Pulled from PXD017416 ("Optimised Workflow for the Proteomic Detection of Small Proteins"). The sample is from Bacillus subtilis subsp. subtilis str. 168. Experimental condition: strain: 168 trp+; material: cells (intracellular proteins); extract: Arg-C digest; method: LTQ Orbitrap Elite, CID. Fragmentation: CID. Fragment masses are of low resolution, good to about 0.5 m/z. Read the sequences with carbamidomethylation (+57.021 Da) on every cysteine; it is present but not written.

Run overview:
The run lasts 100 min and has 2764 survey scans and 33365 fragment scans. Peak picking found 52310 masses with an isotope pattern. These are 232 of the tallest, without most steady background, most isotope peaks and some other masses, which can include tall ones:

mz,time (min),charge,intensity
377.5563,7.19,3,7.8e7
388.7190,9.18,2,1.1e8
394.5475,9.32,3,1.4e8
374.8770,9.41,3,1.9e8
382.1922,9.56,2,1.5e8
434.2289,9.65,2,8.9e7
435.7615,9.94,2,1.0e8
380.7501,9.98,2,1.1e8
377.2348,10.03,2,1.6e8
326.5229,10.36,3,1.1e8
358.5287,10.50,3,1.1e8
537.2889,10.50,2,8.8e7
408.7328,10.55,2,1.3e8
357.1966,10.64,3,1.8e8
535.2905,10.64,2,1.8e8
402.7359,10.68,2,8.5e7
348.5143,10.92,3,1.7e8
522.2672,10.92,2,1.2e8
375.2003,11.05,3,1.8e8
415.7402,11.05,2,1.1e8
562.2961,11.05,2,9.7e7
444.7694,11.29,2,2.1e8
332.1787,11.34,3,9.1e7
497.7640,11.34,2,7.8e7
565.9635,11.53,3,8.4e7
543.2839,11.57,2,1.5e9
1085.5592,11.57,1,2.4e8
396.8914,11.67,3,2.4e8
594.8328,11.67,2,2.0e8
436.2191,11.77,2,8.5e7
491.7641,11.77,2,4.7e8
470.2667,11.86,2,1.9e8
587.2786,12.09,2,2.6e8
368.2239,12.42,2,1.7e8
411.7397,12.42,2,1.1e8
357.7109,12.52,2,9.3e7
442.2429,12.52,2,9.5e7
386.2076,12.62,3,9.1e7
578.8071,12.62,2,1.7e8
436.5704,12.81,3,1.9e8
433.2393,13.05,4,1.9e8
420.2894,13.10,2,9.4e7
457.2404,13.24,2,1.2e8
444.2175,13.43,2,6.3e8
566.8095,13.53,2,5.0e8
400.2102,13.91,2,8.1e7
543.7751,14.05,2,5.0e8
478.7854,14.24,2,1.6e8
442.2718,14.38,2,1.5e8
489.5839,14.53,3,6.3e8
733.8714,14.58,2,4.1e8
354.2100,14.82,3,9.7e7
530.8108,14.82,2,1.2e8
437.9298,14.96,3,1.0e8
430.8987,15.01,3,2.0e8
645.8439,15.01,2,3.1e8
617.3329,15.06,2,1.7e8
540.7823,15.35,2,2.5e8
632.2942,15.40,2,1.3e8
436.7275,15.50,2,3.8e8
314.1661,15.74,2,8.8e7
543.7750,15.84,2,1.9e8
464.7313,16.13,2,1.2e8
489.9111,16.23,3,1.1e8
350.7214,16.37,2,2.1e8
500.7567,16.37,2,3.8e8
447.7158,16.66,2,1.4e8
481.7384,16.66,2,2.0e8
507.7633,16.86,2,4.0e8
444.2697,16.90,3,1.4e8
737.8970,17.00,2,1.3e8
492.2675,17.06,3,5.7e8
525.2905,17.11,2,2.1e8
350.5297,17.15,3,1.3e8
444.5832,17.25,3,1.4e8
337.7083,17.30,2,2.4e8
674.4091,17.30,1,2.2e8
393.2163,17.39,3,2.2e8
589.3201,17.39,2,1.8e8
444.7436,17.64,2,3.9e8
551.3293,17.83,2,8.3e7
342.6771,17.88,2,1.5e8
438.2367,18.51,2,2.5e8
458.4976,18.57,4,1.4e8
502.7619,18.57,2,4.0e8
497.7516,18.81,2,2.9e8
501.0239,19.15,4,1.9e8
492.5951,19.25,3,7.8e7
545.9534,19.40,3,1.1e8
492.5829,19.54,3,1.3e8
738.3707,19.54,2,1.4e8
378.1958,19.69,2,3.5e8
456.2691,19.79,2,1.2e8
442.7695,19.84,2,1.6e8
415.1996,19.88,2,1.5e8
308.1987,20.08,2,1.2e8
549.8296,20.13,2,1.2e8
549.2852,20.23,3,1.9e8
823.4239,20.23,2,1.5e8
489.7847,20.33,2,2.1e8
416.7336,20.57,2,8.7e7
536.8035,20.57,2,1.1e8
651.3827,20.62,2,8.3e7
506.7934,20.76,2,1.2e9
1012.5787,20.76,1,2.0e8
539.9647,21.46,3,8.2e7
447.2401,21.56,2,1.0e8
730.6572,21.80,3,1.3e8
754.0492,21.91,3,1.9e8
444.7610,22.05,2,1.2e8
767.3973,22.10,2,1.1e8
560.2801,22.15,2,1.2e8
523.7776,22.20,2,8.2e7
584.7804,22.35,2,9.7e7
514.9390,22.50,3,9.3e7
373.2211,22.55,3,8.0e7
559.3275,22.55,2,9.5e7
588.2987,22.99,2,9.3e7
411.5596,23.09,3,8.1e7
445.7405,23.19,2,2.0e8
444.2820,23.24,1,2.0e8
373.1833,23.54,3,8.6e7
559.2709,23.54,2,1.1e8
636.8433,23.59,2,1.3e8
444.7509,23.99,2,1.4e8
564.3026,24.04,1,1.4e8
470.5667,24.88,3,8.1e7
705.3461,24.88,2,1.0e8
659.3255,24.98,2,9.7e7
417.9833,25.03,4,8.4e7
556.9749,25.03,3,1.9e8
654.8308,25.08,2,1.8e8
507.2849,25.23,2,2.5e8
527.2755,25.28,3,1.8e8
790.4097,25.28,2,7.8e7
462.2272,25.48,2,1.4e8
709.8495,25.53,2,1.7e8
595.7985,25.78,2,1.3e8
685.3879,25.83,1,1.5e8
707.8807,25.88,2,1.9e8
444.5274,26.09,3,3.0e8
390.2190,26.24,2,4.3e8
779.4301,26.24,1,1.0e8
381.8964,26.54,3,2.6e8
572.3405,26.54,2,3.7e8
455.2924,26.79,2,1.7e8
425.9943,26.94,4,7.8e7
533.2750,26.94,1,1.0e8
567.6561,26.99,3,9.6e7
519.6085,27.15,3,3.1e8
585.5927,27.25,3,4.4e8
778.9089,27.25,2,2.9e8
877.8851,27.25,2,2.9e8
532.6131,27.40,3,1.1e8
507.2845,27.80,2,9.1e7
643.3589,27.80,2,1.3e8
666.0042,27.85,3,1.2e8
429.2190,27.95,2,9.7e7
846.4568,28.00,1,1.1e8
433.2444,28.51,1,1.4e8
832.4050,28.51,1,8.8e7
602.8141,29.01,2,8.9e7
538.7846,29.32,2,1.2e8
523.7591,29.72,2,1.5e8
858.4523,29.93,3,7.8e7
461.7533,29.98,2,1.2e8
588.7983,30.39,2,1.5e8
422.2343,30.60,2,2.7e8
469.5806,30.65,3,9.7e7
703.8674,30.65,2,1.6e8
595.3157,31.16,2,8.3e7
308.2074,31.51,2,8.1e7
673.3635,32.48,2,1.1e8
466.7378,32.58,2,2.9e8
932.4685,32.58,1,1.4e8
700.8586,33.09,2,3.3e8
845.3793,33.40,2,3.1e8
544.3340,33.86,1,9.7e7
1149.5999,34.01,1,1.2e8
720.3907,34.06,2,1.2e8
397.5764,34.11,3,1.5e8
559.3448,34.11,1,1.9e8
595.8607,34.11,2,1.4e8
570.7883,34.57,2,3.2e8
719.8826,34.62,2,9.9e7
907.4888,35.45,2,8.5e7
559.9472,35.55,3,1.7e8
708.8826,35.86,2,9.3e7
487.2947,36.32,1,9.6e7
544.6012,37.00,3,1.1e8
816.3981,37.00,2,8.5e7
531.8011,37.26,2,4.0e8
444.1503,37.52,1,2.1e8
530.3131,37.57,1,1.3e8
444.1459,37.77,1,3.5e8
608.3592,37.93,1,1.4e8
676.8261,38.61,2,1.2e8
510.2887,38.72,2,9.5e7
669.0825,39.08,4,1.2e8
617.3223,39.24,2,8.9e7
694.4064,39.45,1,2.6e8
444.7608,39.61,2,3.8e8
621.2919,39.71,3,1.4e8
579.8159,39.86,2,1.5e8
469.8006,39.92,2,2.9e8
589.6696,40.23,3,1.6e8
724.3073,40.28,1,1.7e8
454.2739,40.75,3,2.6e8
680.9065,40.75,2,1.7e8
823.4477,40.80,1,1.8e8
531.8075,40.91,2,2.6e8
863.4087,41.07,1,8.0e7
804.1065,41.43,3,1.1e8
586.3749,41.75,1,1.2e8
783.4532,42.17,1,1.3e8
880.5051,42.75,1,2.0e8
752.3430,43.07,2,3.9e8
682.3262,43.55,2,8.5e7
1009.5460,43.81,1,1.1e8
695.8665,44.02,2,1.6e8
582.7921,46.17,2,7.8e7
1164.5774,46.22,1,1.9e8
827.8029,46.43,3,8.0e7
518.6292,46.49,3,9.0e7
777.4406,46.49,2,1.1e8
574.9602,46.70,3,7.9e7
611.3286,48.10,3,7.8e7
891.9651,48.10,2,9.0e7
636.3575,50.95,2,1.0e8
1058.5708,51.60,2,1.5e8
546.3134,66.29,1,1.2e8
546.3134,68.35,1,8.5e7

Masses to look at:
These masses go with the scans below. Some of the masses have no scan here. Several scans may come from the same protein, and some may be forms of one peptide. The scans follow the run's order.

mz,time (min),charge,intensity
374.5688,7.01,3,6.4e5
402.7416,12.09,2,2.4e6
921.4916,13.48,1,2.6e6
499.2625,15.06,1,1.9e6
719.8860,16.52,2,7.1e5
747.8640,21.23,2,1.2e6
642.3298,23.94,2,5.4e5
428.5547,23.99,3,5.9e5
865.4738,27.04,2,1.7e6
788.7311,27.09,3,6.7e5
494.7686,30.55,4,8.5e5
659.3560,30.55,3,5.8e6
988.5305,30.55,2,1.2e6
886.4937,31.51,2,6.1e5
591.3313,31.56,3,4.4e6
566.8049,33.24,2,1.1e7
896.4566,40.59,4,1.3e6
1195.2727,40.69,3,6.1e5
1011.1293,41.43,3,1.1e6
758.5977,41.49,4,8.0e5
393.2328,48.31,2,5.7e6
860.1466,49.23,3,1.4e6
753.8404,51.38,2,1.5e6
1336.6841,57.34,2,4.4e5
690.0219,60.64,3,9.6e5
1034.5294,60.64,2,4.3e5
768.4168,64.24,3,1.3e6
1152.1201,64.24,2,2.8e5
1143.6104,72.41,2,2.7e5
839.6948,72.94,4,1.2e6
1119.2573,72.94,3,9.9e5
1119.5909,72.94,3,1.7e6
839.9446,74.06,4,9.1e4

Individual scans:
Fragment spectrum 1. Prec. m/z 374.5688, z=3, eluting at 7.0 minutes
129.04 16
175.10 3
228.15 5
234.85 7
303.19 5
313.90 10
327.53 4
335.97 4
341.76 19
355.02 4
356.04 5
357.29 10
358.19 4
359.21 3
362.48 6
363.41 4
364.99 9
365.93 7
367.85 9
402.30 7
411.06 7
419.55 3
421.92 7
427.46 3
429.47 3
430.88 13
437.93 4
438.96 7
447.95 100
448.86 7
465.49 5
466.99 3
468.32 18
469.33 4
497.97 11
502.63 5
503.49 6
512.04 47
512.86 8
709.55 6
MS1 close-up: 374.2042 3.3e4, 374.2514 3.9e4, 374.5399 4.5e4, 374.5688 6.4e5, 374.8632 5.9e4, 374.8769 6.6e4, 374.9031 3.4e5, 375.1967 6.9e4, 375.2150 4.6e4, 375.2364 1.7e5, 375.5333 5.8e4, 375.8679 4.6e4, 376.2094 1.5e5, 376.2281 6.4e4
Ion assignments: y1 at 175.10 | y4 at 468.32 | y7 at 709.55 | y8^2 at 419.55 | y9^2 at 447.95 | y10^2 at 512.04 | y10^3 at 341.76 | b2 at 228.15 | y4 isotope at 469.33
Possible peptides:
#1 VKGKGAIGHVR	very high, 99%

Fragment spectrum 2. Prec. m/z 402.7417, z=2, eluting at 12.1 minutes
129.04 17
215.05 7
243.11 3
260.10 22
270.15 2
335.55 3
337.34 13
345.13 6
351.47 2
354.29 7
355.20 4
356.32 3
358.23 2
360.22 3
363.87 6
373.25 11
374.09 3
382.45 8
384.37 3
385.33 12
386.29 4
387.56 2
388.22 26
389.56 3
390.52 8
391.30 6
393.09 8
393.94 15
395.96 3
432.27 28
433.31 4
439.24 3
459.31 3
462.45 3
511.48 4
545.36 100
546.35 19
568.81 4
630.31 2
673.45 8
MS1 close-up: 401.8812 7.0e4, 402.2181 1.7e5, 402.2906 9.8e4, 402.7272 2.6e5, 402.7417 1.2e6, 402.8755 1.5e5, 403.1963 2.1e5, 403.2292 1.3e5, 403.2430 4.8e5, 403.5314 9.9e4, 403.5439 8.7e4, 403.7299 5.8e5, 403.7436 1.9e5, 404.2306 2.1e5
Ion assignments: y4 at 432.27 | y5 at 545.36 | y6 at 673.45 | y6^2 at 337.34 | b2 at 260.10 | b3 at 373.25 | b6 at 630.31 | b2-NH3 at 243.11 | precursor-H2O^2 at 393.94 | b3 isotope at 374.09 | y4 isotope at 433.31 | y5 isotope at 546.35
Possible peptides:
#1 MKLSAVR	very high, 99%

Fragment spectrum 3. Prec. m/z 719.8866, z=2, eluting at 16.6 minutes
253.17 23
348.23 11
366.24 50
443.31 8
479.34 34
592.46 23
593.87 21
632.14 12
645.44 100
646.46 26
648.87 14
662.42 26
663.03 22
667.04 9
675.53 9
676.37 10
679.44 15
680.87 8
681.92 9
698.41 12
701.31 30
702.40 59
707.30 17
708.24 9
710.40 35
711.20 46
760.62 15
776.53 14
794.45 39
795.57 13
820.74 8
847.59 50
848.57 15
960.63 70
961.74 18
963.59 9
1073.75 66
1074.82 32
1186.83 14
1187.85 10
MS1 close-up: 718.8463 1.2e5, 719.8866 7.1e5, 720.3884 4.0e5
Ion assignments: y6 at 645.44 | y7 at 760.62 | y8 at 847.59 | y9 at 960.63 | y10 at 1073.75 | y11 at 1186.83 | y11^2 at 593.87 | b2 at 253.17 | b3 at 366.24 | b4 at 479.34 | b5 at 592.46 | b6 at 679.44 | b7 at 794.45 | b3-H2O at 348.23 | b7-H2O at 776.53 | y12^2 or b6-NH3 at 662.42 | precursor-H2O^2 at 711.20 | y6 isotope at 646.46 | b7 isotope at 795.57 | y8 isotope at 848.57 | y9 isotope at 961.74 | y10 isotope at 1074.82 | y11 isotope at 1187.85
Possible peptides:
#1 DHIIISDPKSGTR	very high, 99%

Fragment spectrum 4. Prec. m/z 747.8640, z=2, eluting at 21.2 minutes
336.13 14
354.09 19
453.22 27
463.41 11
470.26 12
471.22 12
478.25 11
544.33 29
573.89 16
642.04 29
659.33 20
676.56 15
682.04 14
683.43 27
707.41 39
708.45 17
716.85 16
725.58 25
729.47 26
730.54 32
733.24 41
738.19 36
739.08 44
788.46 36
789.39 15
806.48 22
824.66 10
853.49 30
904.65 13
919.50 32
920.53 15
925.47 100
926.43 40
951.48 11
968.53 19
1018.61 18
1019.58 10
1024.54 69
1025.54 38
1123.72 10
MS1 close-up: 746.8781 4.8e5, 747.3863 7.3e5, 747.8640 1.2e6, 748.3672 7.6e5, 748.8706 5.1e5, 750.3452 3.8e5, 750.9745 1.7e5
Ion assignments: y4 at 470.26 | y6 at 683.43 | y8 at 853.49 | y9 at 968.53 | y12^2 at 642.04 | y4-NH3 at 453.22 | y9-NH3 at 951.48 | precursor-H2O^2 at 739.08
Possible peptides:
#1 PDSNIDGINVHSAR	high, 85%

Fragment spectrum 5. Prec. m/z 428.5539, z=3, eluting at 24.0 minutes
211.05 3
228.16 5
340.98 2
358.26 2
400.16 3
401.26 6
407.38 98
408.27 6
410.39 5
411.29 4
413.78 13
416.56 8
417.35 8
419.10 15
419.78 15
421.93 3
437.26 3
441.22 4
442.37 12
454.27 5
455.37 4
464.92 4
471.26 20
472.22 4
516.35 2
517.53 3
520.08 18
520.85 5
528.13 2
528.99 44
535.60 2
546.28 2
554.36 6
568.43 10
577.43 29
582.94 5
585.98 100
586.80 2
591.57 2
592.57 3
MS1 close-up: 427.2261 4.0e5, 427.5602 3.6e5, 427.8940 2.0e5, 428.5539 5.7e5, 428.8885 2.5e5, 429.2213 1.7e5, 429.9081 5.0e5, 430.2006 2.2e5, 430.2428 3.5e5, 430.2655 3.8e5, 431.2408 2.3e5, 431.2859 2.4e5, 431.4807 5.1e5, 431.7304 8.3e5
Ion assignments: y3 at 441.22 | y4 at 554.36 | y6^2 at 407.38 | y8^2 at 528.99 | y9^2 at 585.98 | b2 at 228.16 | b4 at 471.26 | b4 isotope at 472.22
Possible peptides:
#1 LNQDMKLYMK	very high, 99%

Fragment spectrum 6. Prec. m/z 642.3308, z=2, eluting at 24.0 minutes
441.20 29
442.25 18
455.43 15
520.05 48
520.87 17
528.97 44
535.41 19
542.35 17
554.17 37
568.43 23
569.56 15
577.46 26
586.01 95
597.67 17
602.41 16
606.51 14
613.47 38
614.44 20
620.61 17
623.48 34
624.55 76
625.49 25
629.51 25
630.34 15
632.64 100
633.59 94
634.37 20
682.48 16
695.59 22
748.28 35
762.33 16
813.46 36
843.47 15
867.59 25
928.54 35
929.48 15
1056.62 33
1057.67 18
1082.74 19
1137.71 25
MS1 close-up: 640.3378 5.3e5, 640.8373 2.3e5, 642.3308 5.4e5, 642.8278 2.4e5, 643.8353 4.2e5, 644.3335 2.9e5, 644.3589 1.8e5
The same neutral mass as scan 5, in a different charge state and at about the same time. Recurring here: scan 5's y3, y4, y8^2 and y9^2.
Ion assignments: y3 at 441.20 | y4 at 554.17 | y5 at 682.48 | y6 at 813.46 | y7 at 928.54 | y8 at 1056.62 | y8^2 at 528.97 | y9^2 at 586.01 | b5 at 602.41 | b7 at 843.47 | b9 at 1137.71 | y7 isotope at 929.48 | y8 isotope at 1057.67
Possible peptides:
#1 LNQDMKLYMK	very high, 99%

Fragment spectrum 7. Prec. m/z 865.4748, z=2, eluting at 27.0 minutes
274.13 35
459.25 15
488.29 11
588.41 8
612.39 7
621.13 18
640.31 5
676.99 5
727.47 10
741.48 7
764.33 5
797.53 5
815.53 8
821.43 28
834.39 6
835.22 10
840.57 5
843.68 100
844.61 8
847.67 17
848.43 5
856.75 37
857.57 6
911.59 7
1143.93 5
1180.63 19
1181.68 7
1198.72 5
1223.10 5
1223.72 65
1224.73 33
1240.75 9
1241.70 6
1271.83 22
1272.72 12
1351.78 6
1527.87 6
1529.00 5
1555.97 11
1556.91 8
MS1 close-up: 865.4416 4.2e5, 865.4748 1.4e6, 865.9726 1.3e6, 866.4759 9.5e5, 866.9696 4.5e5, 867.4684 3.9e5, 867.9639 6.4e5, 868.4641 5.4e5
Ion assignments: y2 at 274.13 | y4 at 459.25 | y5 at 588.41 | y10 at 1143.93 | y11 at 1240.75 | y11^2 at 621.13 | y13^2 at 741.48 | b11 at 1271.83 | b14 at 1555.97 | y6-NH3 at 727.47 | y7-NH3 at 840.57 | y8-NH3 at 911.59 | y11-NH3 at 1223.72 | y12-NH3 at 1351.78 | a14 at 1527.87 | precursor-H2O^2 at 856.75 | y11-NH3 isotope at 1224.73 | y11 isotope at 1241.70 | b11 isotope at 1272.72 | b14 isotope at 1556.91
Possible peptides:
#1 TFIQPSQALREQGVR	very high, 99%

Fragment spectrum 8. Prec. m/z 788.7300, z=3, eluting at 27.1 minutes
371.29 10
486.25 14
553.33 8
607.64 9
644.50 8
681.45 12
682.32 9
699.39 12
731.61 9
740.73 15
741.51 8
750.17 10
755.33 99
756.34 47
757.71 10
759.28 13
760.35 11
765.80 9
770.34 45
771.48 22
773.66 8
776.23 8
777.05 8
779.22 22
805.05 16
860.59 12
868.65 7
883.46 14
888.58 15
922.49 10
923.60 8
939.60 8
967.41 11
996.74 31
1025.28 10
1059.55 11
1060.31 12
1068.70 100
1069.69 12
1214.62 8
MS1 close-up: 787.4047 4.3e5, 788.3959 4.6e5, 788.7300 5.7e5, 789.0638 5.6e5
Ion assignments: y3 at 371.29 | y4 at 486.25 | y7 at 755.33 | y8 at 883.46 | y15^2 at 860.59 | y17^2 at 967.41 | y18^2 at 1025.28 | y19^2 at 1068.70 | b6 at 644.50 | b7 at 759.28 | b8 at 922.49 | b13^2 at 740.73 | b14^2 at 805.05 | b17^2 at 939.60 | y19-H2O^2 at 1059.55 | b18^2 or y9 at 996.74 | y7 isotope at 756.34
Possible peptides:
#1 VKSDTIDYSKTEIQPGDDVPR at M+1	very high, 99%

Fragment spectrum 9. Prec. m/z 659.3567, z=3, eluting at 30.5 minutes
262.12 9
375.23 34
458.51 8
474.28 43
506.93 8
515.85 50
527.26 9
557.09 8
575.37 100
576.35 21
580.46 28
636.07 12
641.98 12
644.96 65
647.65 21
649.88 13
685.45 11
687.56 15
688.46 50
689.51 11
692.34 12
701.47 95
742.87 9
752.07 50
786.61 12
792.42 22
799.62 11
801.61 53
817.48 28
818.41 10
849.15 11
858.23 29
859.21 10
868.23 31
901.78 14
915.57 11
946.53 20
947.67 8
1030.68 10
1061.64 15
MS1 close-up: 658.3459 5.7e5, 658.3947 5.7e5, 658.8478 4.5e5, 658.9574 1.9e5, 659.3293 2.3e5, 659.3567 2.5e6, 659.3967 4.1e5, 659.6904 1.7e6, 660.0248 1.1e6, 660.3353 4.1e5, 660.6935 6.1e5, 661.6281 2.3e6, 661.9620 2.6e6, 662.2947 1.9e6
Ion assignments: y2 at 262.12 | y3 at 375.23 | y4 at 474.28 | y5 at 575.37 | y6 at 688.46 | y7 at 817.48 | y8 at 946.53 | y9 at 1061.64 | y15^2 at 868.23 | b6 at 685.45 | b7 at 786.61 | b8 at 915.57 | b8^2 at 458.51 | b9 at 1030.68 | b9^2 at 515.85 | b10^2 at 580.46 | b11^2 at 644.96 | b12^2 at 701.47 | b13^2 at 752.07 | b14^2 at 801.61 | b15^2 at 858.23 | b16^2 at 901.78 | b9-H2O^2 at 506.93 | b11-H2O^2 at 636.07 | b12-H2O^2 at 692.34 | b13-H2O^2 at 742.87 | b14-H2O^2 at 792.42 | b15-H2O^2 at 849.15 | y5 isotope at 576.35 | y6 isotope at 689.51 | y7 isotope at 818.41 | y8 isotope at 947.67
Possible peptides:
#1 LKKDSLTEDEELTVLSR	very high, 99%

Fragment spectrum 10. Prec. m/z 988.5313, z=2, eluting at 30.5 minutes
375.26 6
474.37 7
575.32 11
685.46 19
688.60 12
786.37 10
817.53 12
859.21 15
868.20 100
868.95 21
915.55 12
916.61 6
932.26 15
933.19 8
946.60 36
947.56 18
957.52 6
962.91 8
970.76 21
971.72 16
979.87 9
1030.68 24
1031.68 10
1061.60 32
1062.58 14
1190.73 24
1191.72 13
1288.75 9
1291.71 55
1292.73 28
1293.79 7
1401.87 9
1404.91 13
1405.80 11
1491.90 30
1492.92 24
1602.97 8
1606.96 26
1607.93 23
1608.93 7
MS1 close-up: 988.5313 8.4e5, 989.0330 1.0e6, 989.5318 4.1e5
The same neutral mass as scan 9, in a different charge state and at about the same time. The peaks in common include that scan's y3, y4, y5, y6, y7, y8, y9 and y15^2.
Ion assignments: y3 at 375.26 | y4 at 474.37 | y5 at 575.32 | y6 at 688.60 | y7 at 817.53 | y8 at 946.60 | y9 at 1061.60 | y10 at 1190.73 | y11 at 1291.71 | y12 at 1404.91 | y13 at 1491.90 | y14 at 1606.96 | y15^2 at 868.20 | y16^2 at 932.26 | b6 at 685.46 | b7 at 786.37 | b8 at 915.55 | b9 at 1030.68 | b11 at 1288.75 | b12 at 1401.87 | y15-H2O^2 at 859.21 | precursor-H2O^2 at 979.87 | b8 isotope at 916.61 | y8 isotope at 947.56 | b9 isotope at 1031.68 | y9 isotope at 1062.58 | y10 isotope at 1191.72 | y11 isotope at 1292.73 | y12 isotope at 1405.80 | y13 isotope at 1492.92 | y14 isotope at 1607.93
Possible peptides:
#1 LKKDSLTEDEELTVLSR	very high, 99%

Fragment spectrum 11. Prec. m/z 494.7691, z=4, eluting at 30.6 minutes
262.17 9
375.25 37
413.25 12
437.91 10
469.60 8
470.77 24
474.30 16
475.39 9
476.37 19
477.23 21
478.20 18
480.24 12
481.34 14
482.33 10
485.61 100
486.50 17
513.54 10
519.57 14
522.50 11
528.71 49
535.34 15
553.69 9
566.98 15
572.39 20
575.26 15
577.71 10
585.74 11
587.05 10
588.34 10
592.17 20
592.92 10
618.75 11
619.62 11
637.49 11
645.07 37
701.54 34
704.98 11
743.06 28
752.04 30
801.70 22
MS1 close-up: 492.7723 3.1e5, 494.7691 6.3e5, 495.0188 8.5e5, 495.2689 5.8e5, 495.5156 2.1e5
Same neutral mass as scan 10, at another charge and at about the same time. Shared peaks include scan 10's y3, y4 and y5.
Ion assignments: y2 at 262.17 | y3 at 375.25 | y4 at 474.30 | y5 at 575.26 | b5 at 572.39 | b11^2 at 645.07 | b12^2 at 701.54 | b13^2 at 752.04 | b14^2 at 801.70 | b13-H2O^2 at 743.06
Possible peptides:
#1 LKKDSLTEDEELTVLSR	high, 90%

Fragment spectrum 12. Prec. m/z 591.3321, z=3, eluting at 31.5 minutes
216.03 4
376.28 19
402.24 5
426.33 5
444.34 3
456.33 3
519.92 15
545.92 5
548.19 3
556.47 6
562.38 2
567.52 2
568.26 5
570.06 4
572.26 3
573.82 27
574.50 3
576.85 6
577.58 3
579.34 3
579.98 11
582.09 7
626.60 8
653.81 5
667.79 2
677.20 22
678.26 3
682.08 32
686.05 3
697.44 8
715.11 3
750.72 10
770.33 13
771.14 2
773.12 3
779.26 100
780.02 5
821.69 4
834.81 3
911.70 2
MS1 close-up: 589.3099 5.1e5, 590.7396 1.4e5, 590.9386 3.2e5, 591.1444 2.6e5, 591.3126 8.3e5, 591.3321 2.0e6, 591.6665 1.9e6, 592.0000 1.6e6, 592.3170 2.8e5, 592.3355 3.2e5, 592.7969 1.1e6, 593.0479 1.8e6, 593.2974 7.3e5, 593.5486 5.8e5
Ion assignments: y7 at 697.44 | y9^2 at 456.33 | y11^2 at 576.85 | y12^2 at 626.60 | y14^2 at 750.72 | y15^2 at 779.26 | y15^3 at 519.92 | b2 at 216.03 | b13^2 at 686.05 | b11-H2O^2 at 579.98 | y13^2 or b13-H2O^2 at 677.20
Possible peptides:
#1 SQGFTVIKTLTGHGIGR	very high, 99%

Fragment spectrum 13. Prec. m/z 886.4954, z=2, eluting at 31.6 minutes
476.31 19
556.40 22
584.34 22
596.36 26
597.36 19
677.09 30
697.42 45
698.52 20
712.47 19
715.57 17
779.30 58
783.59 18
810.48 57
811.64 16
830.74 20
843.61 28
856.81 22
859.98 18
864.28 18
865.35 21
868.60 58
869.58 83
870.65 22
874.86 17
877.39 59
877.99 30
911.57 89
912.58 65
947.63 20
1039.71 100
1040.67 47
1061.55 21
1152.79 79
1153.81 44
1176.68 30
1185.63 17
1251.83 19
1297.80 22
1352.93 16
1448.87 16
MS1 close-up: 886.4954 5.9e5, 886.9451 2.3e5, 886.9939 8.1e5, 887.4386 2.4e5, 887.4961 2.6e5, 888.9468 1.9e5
Ion assignments: y6 at 596.36 | y7 at 697.42 | y8 at 810.48 | y9 at 911.57 | y10 at 1039.71 | y11 at 1152.79 | y12 at 1251.83 | y13 at 1352.93 | y15^2 at 779.30 | b11 at 1176.68 | b7-H2O at 715.57 | y13^2 or b13-H2O^2 at 677.09 | precursor-H2O^2 at 877.39 | y7 isotope at 698.52 | y8 isotope at 811.64 | y9 isotope at 912.58 | y10 isotope at 1040.67 | y11 isotope at 1153.81
Possible peptides:
#1 SQGFTVIKTLTGHGIGR	very high, 99%

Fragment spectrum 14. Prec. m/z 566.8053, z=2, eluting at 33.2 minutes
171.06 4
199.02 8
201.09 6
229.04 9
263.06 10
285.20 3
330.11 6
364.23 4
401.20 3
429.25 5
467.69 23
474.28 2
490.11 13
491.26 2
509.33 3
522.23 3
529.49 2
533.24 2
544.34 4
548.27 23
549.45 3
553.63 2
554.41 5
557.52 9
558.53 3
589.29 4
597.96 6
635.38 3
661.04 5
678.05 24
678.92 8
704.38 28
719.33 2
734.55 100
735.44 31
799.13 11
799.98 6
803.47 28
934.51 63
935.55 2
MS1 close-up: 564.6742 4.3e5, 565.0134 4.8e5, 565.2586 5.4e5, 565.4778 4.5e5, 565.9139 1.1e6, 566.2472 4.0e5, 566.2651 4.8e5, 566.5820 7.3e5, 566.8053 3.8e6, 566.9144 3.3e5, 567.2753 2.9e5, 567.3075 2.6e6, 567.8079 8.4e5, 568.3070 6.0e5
Ion assignments: y4 at 474.28 | y5 at 589.29 | y6 at 704.38 | y7 at 803.47 | y8 at 934.51 | y8^2 at 467.69 | b2 at 199.02 | b3 at 330.11 | b4 at 429.25 | b5 at 544.34 | a2 at 171.06 | a4 at 401.20 | precursor-H2O^2 at 557.52 | y8 isotope at 935.55
Possible peptides:
#1 VVMVDDSIVR	very high, 99%

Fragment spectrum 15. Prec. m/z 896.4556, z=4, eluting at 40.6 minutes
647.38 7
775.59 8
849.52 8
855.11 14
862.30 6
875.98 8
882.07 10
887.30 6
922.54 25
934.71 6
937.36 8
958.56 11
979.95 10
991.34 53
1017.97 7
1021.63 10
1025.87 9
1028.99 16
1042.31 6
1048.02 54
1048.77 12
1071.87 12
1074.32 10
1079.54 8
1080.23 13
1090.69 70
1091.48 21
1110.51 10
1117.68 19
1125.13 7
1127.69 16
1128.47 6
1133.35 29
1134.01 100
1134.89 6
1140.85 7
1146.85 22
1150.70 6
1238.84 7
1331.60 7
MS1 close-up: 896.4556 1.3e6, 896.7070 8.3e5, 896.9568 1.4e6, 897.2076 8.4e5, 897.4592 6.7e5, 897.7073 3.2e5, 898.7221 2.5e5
Ion assignments: y6 at 647.38 | y7 at 775.59 | y8 at 922.54 | y9 at 1021.63 | y10 at 1150.70 | y20^2 at 1079.54 | y24^3 at 862.30 | y28^3 at 991.34 | y30^3 at 1048.02 | y32^3 at 1090.69 | b23^2 at 1110.51 | b26^3 at 855.11 | b27^2 at 1331.60 | b29^3 at 979.95 | b33^3 at 1117.68 | y19^2 or y29^3 at 1028.99
Possible peptides:
#1 GQEGAGIVATDGEKLTAHKGQGLITEVFQNGELSK	high, 90%

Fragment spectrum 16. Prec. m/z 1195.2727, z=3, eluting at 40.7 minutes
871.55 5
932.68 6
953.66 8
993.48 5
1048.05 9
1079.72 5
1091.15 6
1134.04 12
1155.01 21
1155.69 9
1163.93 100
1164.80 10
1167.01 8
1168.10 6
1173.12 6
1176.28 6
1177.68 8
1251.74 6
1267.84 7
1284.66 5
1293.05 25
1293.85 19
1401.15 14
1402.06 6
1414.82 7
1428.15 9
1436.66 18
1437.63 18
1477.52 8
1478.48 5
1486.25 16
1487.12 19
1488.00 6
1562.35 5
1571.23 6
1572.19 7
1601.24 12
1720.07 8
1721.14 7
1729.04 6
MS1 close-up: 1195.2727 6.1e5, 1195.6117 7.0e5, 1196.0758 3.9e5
Ion assignments: y11 at 1251.74 | y18^2 at 993.48 | y20^2 at 1079.72 | y24^2 at 1293.05 | y26^2 at 1401.15 | y27^2 at 1436.66 | y28^2 at 1486.25 | y30^2 at 1571.23 | y30^3 at 1048.05 | b19^2 at 932.68 | b24^2 at 1167.01 | y30-H2O^2 at 1562.35 | y27-H2O^2 or y27-NH3^2 at 1428.15
Possible peptides:
#1 GQEGAGIVATDGEKLTAHKGQ[Deamidated]GLITEVFQNGELSK	low, 40%
#2 GQEGAGIVATDGEKLTAHKGQGLITEVFQN[Deamidated]GELSK	very low, 35%
#3 GQEGAGIVATDGEKLTAHKGQGLITEVFQ[Deamidated]NGELSK	very low, 5%
Positional isomers that this scan does not fully resolve.

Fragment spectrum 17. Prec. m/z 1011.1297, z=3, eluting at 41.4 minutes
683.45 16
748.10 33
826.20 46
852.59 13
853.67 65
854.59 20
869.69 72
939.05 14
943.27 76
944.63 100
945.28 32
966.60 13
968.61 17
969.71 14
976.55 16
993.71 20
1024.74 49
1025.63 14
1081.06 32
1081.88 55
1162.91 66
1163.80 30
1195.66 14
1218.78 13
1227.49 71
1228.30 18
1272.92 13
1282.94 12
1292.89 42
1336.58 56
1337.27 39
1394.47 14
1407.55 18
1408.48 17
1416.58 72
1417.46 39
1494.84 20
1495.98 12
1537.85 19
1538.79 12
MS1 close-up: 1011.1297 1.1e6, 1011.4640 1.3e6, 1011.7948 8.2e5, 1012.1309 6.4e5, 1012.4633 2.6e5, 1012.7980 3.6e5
Compared with scan 4, the neutral mass is about 1536.65 Da heavier. Recurring here: that scan's y6, y8 and y9.
Ion assignments: y6 at 683.45 | y8 at 853.67 | y9 at 968.61 | y11 at 1195.66 | y12 at 1282.94 | y14 at 1494.84 | y14^2 at 748.10 | y15^2 at 826.20 | y16^2 at 869.69 | y17^2 at 943.27 | y18^2 at 1024.74 | y20^2 at 1162.91 | y21^2 at 1227.49 | y22^2 at 1292.89 | y23^2 at 1336.58 | y24^2 at 1416.58 | y24^3 at 944.63 | b12 at 1537.85 | b8-H2O at 966.60 | b22-H2O^2 at 1272.92 | y19^2 or b18-H2O^2 at 1081.06 | y8 isotope at 854.59 | y14 isotope at 1495.98 | b12 isotope at 1538.79
Possible peptides:
#1 SICSMEYIYFSRPDSNIDGINVHSAR	very high, 99%

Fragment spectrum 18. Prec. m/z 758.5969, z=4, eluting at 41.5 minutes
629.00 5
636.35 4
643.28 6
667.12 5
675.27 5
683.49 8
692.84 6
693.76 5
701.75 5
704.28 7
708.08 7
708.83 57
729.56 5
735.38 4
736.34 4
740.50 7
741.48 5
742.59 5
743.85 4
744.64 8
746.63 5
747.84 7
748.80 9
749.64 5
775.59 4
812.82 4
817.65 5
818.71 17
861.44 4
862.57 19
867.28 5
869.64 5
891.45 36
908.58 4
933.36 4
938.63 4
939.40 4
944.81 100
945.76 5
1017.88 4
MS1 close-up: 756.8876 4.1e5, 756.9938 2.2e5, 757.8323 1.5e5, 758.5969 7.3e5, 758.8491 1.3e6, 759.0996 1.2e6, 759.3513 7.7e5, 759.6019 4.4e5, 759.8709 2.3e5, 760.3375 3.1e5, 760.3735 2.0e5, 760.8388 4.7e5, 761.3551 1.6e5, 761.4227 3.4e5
Ion assignments: y21^3 at 818.71 | y22^3 at 862.57 | y23^3 at 891.45 | y24^3 at 944.81 | y6 or y18^3 at 683.49
Possible peptides:
#1 SICSMEYIYFSRPDSNIDGINVHSAR	high, 85%

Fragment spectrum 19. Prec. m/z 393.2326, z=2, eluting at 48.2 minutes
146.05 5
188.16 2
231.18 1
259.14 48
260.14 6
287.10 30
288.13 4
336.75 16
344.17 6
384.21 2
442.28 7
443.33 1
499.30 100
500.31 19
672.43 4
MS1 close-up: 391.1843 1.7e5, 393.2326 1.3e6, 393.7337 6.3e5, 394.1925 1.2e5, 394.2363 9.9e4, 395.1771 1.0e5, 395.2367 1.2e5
Ion assignments: y4 at 442.28 | y5 at 499.30 | b3 at 287.10 | b4 at 344.17 | a3 at 259.14 | precursor-H2O^2 at 384.21 | y4 isotope at 443.33 | y5 isotope at 500.31
Possible peptides:
#1 TGKGPAVR	low, 55%

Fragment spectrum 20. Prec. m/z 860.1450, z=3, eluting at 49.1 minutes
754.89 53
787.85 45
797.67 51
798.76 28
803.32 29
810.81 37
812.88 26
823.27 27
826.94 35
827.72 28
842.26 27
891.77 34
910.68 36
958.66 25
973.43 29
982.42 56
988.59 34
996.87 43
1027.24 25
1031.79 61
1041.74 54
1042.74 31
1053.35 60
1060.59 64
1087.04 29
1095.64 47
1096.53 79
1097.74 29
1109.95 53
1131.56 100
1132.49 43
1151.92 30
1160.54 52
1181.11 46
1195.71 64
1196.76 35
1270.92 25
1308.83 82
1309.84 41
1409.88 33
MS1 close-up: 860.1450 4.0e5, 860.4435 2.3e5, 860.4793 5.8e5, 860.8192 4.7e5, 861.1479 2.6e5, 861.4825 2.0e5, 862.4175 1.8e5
Ion assignments: y7 at 797.67 | y9 at 1041.74 | y11 at 1270.92 | y17^2 at 982.42 | y18^2 at 1031.79 | y19^2 at 1095.64 | y20^2 at 1131.56 | y20^3 at 754.89 | y21^2 at 1181.11 | y21^3 at 787.85 | b11 at 1195.71 | b12 at 1308.83 | b13 at 1409.88 | b15^2 at 826.94 | b16^2 at 891.77 | b18^2 at 996.87 | b19^2 at 1053.35 | b20^2 at 1109.95 | b21^2 at 1160.54 | y9 isotope at 1042.74 | b11 isotope at 1196.76 | b12 isotope at 1309.84
Possible peptides:
#1 SMVAQVEHTIVITKDEPIILTKL	very high, 99%

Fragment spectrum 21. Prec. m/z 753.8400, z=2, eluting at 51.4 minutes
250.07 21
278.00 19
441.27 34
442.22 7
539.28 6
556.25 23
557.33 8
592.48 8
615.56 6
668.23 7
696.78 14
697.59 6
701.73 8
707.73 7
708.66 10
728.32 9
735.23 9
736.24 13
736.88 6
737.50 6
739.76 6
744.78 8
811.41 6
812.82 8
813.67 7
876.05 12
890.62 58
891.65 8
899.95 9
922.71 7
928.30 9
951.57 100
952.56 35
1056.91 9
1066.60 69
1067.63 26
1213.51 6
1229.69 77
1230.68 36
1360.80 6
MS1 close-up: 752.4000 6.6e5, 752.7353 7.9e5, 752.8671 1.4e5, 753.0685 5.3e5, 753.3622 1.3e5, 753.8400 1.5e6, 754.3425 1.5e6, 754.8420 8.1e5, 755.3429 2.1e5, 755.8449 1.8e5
Ion assignments: y5 at 592.48 | y8 at 951.57 | y9 at 1066.60 | y10 at 1229.69 | y10^2 at 615.56 | y11^2 at 696.78 | b2 at 278.00 | b3 at 441.27 | b4 at 556.25 | b10 at 1213.51 | b11 at 1360.80 | b4-NH3 at 539.28 | a2 at 250.07 | precursor-H2O^2 at 744.78 | b3 isotope at 442.22 | b4 isotope at 557.33 | y8 isotope at 952.56 | y9 isotope at 1067.63 | y10 isotope at 1230.68
Possible peptides:
#1 NYYDPFDNALFK	very high, 99%

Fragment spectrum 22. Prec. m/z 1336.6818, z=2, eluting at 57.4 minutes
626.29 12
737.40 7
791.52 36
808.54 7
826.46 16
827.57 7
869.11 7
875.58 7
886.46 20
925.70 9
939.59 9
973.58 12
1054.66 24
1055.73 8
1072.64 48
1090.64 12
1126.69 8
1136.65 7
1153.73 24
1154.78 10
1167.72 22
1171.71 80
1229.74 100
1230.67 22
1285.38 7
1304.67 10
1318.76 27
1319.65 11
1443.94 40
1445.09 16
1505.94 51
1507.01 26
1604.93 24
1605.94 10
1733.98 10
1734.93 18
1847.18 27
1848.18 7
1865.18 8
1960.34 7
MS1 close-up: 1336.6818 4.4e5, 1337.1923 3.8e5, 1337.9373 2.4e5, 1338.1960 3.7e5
Ion assignments: y7 at 875.58 | y10 at 1229.74 | y12 at 1505.94 | y13 at 1604.93 | y14 at 1733.98 | y15 at 1847.18 | y16 at 1960.34 | b7 at 826.46 | b8 at 939.59 | b10 at 1167.72 | b12 at 1443.94 | b7-H2O at 808.54 | b7 isotope at 827.57 | y10 isotope at 1230.67 | b12 isotope at 1445.09 | y12 isotope at 1507.01 | y13 isotope at 1605.94 | y15 isotope at 1848.18
Possible peptides:
#1 VQKELDILEVYLPEQLSEEELR	high, 90%

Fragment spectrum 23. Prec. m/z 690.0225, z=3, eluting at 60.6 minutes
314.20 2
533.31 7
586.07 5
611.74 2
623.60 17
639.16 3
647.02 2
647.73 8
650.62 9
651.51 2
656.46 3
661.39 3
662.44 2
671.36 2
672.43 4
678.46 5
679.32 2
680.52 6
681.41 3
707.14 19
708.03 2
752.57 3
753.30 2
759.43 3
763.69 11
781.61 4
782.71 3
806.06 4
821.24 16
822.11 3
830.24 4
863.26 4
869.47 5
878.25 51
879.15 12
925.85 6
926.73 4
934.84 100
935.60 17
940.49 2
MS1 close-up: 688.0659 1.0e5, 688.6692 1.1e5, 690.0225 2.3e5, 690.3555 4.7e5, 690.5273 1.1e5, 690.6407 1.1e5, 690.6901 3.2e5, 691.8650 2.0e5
Ion assignments: y4 at 533.31 | y5 at 680.52 | y6 at 781.61 | y10^2 at 650.62 | y11^2 at 707.14 | y12^2 at 763.69 | y13^2 at 821.24 | y14^2 at 878.25 | y15^2 at 934.84 | y15^3 at 623.60 | b3 at 314.20 | b6 at 656.46 | b7-NH3 at 752.57 | y5 isotope at 681.41
Possible peptides:
#1 SLLNDILEFNKTFTEQR	very high, 99%

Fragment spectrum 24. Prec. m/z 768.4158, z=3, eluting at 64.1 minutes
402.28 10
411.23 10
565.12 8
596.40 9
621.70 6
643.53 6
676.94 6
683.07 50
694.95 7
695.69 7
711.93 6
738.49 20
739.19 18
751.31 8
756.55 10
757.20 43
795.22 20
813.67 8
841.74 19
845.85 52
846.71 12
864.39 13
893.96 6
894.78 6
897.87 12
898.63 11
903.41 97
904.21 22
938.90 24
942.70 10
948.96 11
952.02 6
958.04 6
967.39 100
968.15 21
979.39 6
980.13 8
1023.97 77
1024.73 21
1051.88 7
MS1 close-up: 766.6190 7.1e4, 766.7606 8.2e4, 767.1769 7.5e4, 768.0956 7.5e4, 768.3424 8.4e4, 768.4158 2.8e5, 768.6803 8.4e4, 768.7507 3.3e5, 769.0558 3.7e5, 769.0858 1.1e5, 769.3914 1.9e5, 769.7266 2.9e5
Ion assignments: y4 at 402.28 | y6 at 643.53 | y7 at 756.55 | y8 at 813.67 | y9 at 942.70 | y11^2 at 565.12 | y12^2 at 621.70 | y13^2 at 694.95 | y15^2 at 795.22 | y16^2 at 845.85 | y17^2 at 903.41 | y18^2 at 938.90 | y19^2 at 967.39 | y20^2 at 1023.97 | y20^3 at 683.07 | b19^2 at 980.13 | b4-NH3 at 411.23 | b6-H2O at 596.40 | y14^2 or y7-H2O at 738.49
Possible peptides:
#1 QEIGADTLSFLSVEGLLKGIGR	very high, 99%

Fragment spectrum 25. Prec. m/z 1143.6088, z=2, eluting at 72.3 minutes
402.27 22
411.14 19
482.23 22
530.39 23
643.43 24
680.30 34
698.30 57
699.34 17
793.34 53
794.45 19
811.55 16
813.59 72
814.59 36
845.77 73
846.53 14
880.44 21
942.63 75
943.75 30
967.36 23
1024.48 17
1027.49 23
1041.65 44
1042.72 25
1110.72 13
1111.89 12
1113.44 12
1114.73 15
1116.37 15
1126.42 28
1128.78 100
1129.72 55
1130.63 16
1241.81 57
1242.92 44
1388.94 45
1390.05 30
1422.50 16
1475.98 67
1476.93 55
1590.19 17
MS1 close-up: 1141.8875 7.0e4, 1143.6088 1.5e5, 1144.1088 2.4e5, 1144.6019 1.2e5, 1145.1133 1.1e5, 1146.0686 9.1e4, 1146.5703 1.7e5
Against scan 24, this peptide measures about 17.02 Da lighter. Shared peaks include scan 24's y4, y6, y8, y9, y16^2 and y19^2.
Ion assignments: y4 at 402.27 | y5 at 530.39 | y6 at 643.43 | y8 at 813.59 | y9 at 942.63 | y10 at 1041.65 | y11 at 1128.78 | y12 at 1241.81 | y13 at 1388.94 | y14 at 1475.98 | y16^2 at 845.77 | y19^2 at 967.36 | b4 at 411.14 | b5 at 482.23 | b7 at 698.30 | b8 at 811.55 | y11-H2O at 1110.72 | b7-H2O at 680.30 | b8-H2O at 793.34 | b9-H2O at 880.44 | b10-H2O at 1027.49 | b7 isotope at 699.34 | y8 isotope at 814.59 | y9 isotope at 943.75 | y10 isotope at 1042.72 | y11 isotope at 1129.72 | y12 isotope at 1242.92 | y13 isotope at 1390.05 | y14 isotope at 1476.93
Possible peptides:
#1 [Gln->pyro-Glu]-QEIGADTLSFLSVEGLLKGIGR	very high, 99%

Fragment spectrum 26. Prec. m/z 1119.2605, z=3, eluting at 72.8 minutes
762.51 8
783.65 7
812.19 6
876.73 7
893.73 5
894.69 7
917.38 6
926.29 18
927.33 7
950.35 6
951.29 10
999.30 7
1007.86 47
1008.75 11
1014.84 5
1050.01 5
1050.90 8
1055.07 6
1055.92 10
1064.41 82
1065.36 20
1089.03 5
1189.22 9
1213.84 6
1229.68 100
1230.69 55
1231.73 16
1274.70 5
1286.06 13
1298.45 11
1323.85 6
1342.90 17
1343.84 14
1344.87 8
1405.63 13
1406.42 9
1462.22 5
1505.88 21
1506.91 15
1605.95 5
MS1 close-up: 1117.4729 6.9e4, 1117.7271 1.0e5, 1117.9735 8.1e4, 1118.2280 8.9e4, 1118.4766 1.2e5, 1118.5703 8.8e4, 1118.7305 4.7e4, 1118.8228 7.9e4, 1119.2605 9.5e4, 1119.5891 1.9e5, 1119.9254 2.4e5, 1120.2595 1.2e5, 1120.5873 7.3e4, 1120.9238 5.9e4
Ion assignments: y6 at 762.51 | y10 at 1229.68 | y11 at 1342.90 | y12 at 1505.88 | b7 at 783.65 | b14^2 at 812.19 | b15^2 at 876.73 | b16^2 at 926.29 | b17^2 at 1007.86 | b18^2 at 1064.41 | b24^2 at 1405.63 | b8-H2O at 893.73 | b14-NH3 at 1605.95 | b16-H2O^2 at 917.38 | y10 isotope at 1230.69 | y11 isotope at 1343.84 | y12 isotope at 1506.91
Possible peptides:
#1 LDLVDKVQKELDILEVYLPEQLSEEELR	high, 90%

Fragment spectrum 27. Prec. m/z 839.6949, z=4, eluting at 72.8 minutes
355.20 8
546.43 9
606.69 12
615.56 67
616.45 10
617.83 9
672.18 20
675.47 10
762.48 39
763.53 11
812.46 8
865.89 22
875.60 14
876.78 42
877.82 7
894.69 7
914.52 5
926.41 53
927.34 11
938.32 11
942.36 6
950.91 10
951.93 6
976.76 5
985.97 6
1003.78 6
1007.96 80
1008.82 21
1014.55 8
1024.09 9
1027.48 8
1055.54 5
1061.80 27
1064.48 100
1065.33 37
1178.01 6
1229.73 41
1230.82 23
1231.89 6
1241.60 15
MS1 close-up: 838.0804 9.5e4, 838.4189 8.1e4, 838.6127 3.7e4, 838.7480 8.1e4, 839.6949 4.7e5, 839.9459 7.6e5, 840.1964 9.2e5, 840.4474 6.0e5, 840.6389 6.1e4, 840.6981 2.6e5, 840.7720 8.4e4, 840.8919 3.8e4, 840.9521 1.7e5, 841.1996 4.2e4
The same neutral mass as scan 26, at another charge and at about the same time. Shared peaks include scan 26's b14^2, b15^2, b16^2, b17^2, b18^2, y6 and y10.
Ion assignments: y4 at 546.43 | y5 at 675.47 | y6 at 762.48 | y7 at 875.60 | y8 at 1003.78 | y10 at 1229.73 | y10^2 at 615.56 | b14^2 at 812.46 | b15^2 at 876.78 | b16^2 at 926.41 | b16^3 at 617.83 | b17^2 at 1007.96 | b18^2 at 1064.48 | b21^2 at 1241.60 | b22^3 at 865.89 | y11^2 or b17^3 at 672.18 | y6 isotope at 763.53 | y10 isotope at 1230.82
Possible peptides:
#1 LDLVDKVQKELDILEVYLPEQLSEEELR	high, 90%

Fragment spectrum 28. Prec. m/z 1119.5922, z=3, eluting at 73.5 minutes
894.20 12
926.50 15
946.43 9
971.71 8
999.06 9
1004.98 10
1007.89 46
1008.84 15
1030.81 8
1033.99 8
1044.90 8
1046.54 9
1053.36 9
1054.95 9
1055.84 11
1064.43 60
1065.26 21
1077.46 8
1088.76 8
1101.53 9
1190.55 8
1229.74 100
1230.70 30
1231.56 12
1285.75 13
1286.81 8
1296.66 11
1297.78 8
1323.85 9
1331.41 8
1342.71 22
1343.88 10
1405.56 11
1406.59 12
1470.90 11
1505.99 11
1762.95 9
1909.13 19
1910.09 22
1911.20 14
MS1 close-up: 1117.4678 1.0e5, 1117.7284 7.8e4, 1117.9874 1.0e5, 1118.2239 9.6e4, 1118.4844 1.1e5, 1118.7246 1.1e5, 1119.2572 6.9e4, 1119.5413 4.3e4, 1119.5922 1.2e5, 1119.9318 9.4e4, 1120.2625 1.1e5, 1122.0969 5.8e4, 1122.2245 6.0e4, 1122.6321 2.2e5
Ion assignments: y10 at 1229.74 | y11 at 1342.71 | y12 at 1505.99 | b16^2 at 926.50 | b17^2 at 1007.89 | b18^2 at 1064.43 | y16-H2O^2 at 971.71 | y10 isotope at 1230.70 | y11 isotope at 1343.88
Possible peptides:
#1 LDLVDKVQKELDILEVYLPEQLSEEELR at M+1	low, 40%
#2 LDLVDKVQ[Deamidated]KELDILEVYLPEQLSEEELR	very low, 20%
Deamidation and a 13C precursor both add about 1 Da.

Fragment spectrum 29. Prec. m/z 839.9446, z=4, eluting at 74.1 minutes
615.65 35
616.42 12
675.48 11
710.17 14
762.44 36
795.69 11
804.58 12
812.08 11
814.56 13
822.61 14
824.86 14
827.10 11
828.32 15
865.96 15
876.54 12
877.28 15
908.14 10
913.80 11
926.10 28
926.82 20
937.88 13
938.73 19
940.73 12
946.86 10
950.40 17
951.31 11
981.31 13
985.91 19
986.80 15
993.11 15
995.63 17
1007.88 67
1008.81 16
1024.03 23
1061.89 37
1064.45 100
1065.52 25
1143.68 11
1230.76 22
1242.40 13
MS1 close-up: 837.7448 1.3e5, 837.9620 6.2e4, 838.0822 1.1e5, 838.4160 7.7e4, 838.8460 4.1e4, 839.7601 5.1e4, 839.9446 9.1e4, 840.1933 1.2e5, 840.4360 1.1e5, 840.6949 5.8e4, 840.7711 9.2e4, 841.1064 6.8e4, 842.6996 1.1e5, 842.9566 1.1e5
Compared with scan 26, this peptide measures about 0.99 Da heavier. Recurring here: scan 26's b14^2, b15^2, b16^2, b17^2, b18^2 and y6.
Ion assignments: y5 at 675.48 | y6 at 762.44 | y10 at 1230.76 | y10^2 at 615.65 | b14^2 at 812.08 | b15^2 at 876.54 | b16^2 at 926.10 | b17^2 at 1007.88 | b18^2 at 1064.45 | b21^3 at 828.32 | b27^3 at 1061.89
Possible peptides:
#1 LDLVDKVQKELDILEVYLPEQ[Deamidated]LSEEELR	low, 55%
#2 LDLVDKVQKELDILEVYLPEQLSEEELR at M+1	very low, 30%
Deamidation and a 13C precursor both add about 1 Da.

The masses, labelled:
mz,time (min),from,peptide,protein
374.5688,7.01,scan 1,VKGKGAIGHVR,purF
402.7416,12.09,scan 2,MKLSAVR,purF
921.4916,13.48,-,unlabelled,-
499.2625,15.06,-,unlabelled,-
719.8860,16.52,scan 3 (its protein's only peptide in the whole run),DHIIISDPKSGTR,gerQ (rests on one peptide)
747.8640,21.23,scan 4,PDSNIDGINVHSAR,purF
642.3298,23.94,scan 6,LNQDMKLYMK,yqeY
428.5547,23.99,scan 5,LNQDMKLYMK,yqeY
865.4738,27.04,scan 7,TFIQPSQALREQGVR,purF
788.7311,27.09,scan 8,VKSDTIDYSKTEIQPGDDVPR at M+1,mnmG
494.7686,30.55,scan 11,LKKDSLTEDEELTVLSR,yqeY
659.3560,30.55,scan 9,LKKDSLTEDEELTVLSR,yqeY
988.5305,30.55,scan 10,LKKDSLTEDEELTVLSR,yqeY
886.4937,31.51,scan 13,SQGFTVIKTLTGHGIGR,mapB
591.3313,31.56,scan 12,SQGFTVIKTLTGHGIGR,mapB
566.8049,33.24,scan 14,VVMVDDSIVR,purF
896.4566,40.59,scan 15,GQEGAGIVATDGEKLTAHKGQGLITEVFQNGELSK,purF
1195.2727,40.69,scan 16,GQEGAGIVATDGEKLTAHKGQ[Deamidated]GLITEVFQNGELSK (only a guess),"purF, if the peptide is right"
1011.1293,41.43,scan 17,SICSMEYIYFSRPDSNIDGINVHSAR,purF
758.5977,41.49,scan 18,SICSMEYIYFSRPDSNIDGINVHSAR,purF
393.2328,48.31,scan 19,TGKGPAVR (uncertain),"mnmG, if the peptide is right"
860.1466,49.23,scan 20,SMVAQVEHTIVITKDEPIILTKL,mapB
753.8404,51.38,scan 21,NYYDPFDNALFK,mapB
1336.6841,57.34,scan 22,VQKELDILEVYLPEQLSEEELR,yqeY
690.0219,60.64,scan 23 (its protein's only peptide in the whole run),SLLNDILEFNKTFTEQR,ytiB (rests on one peptide)
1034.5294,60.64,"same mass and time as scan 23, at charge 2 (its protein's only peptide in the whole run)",SLLNDILEFNKTFTEQR,ytiB (rests on one peptide)
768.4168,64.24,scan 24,QEIGADTLSFLSVEGLLKGIGR,purF
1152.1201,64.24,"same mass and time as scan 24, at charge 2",QEIGADTLSFLSVEGLLKGIGR,purF
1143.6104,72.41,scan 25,[Gln->pyro-Glu]-QEIGADTLSFLSVEGLLKGIGR,purF
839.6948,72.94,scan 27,LDLVDKVQKELDILEVYLPEQLSEEELR,yqeY
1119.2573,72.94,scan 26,LDLVDKVQKELDILEVYLPEQLSEEELR,yqeY
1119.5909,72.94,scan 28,LDLVDKVQKELDILEVYLPEQLSEEELR at M+1 (only a guess),"yqeY, if the peptide is right"
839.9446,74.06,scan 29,LDLVDKVQKELDILEVYLPEQ[Deamidated]LSEEELR (uncertain),yqeY

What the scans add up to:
- Scans 1, 2, 4, 7, 14, 15, 17, 18, 24 and 25: 8 peptides of Amidophosphoribosyltransferase (purF, P00497). These scans cover residues 38-83, 245-270, 323-344, 352-361 and 417-438 of its 476 residues. Scan 16 may belong here too.
- Scans 5, 6, 9, 10, 11, 22, 26, 27 and 29: 4 peptides of Uncharacterized protein YqeY (yqeY, P54464). These scans cover residues 7-16, 40-56 and 74-101 of its 148 residues. Scan 28 may belong here too.
- Scans 12, 13, 20 and 21: 3 peptides of Methionine aminopeptidase 2 (mapB, O34484). These scans cover residues 156-172, 183-194 and 227-249 of its 249 residues.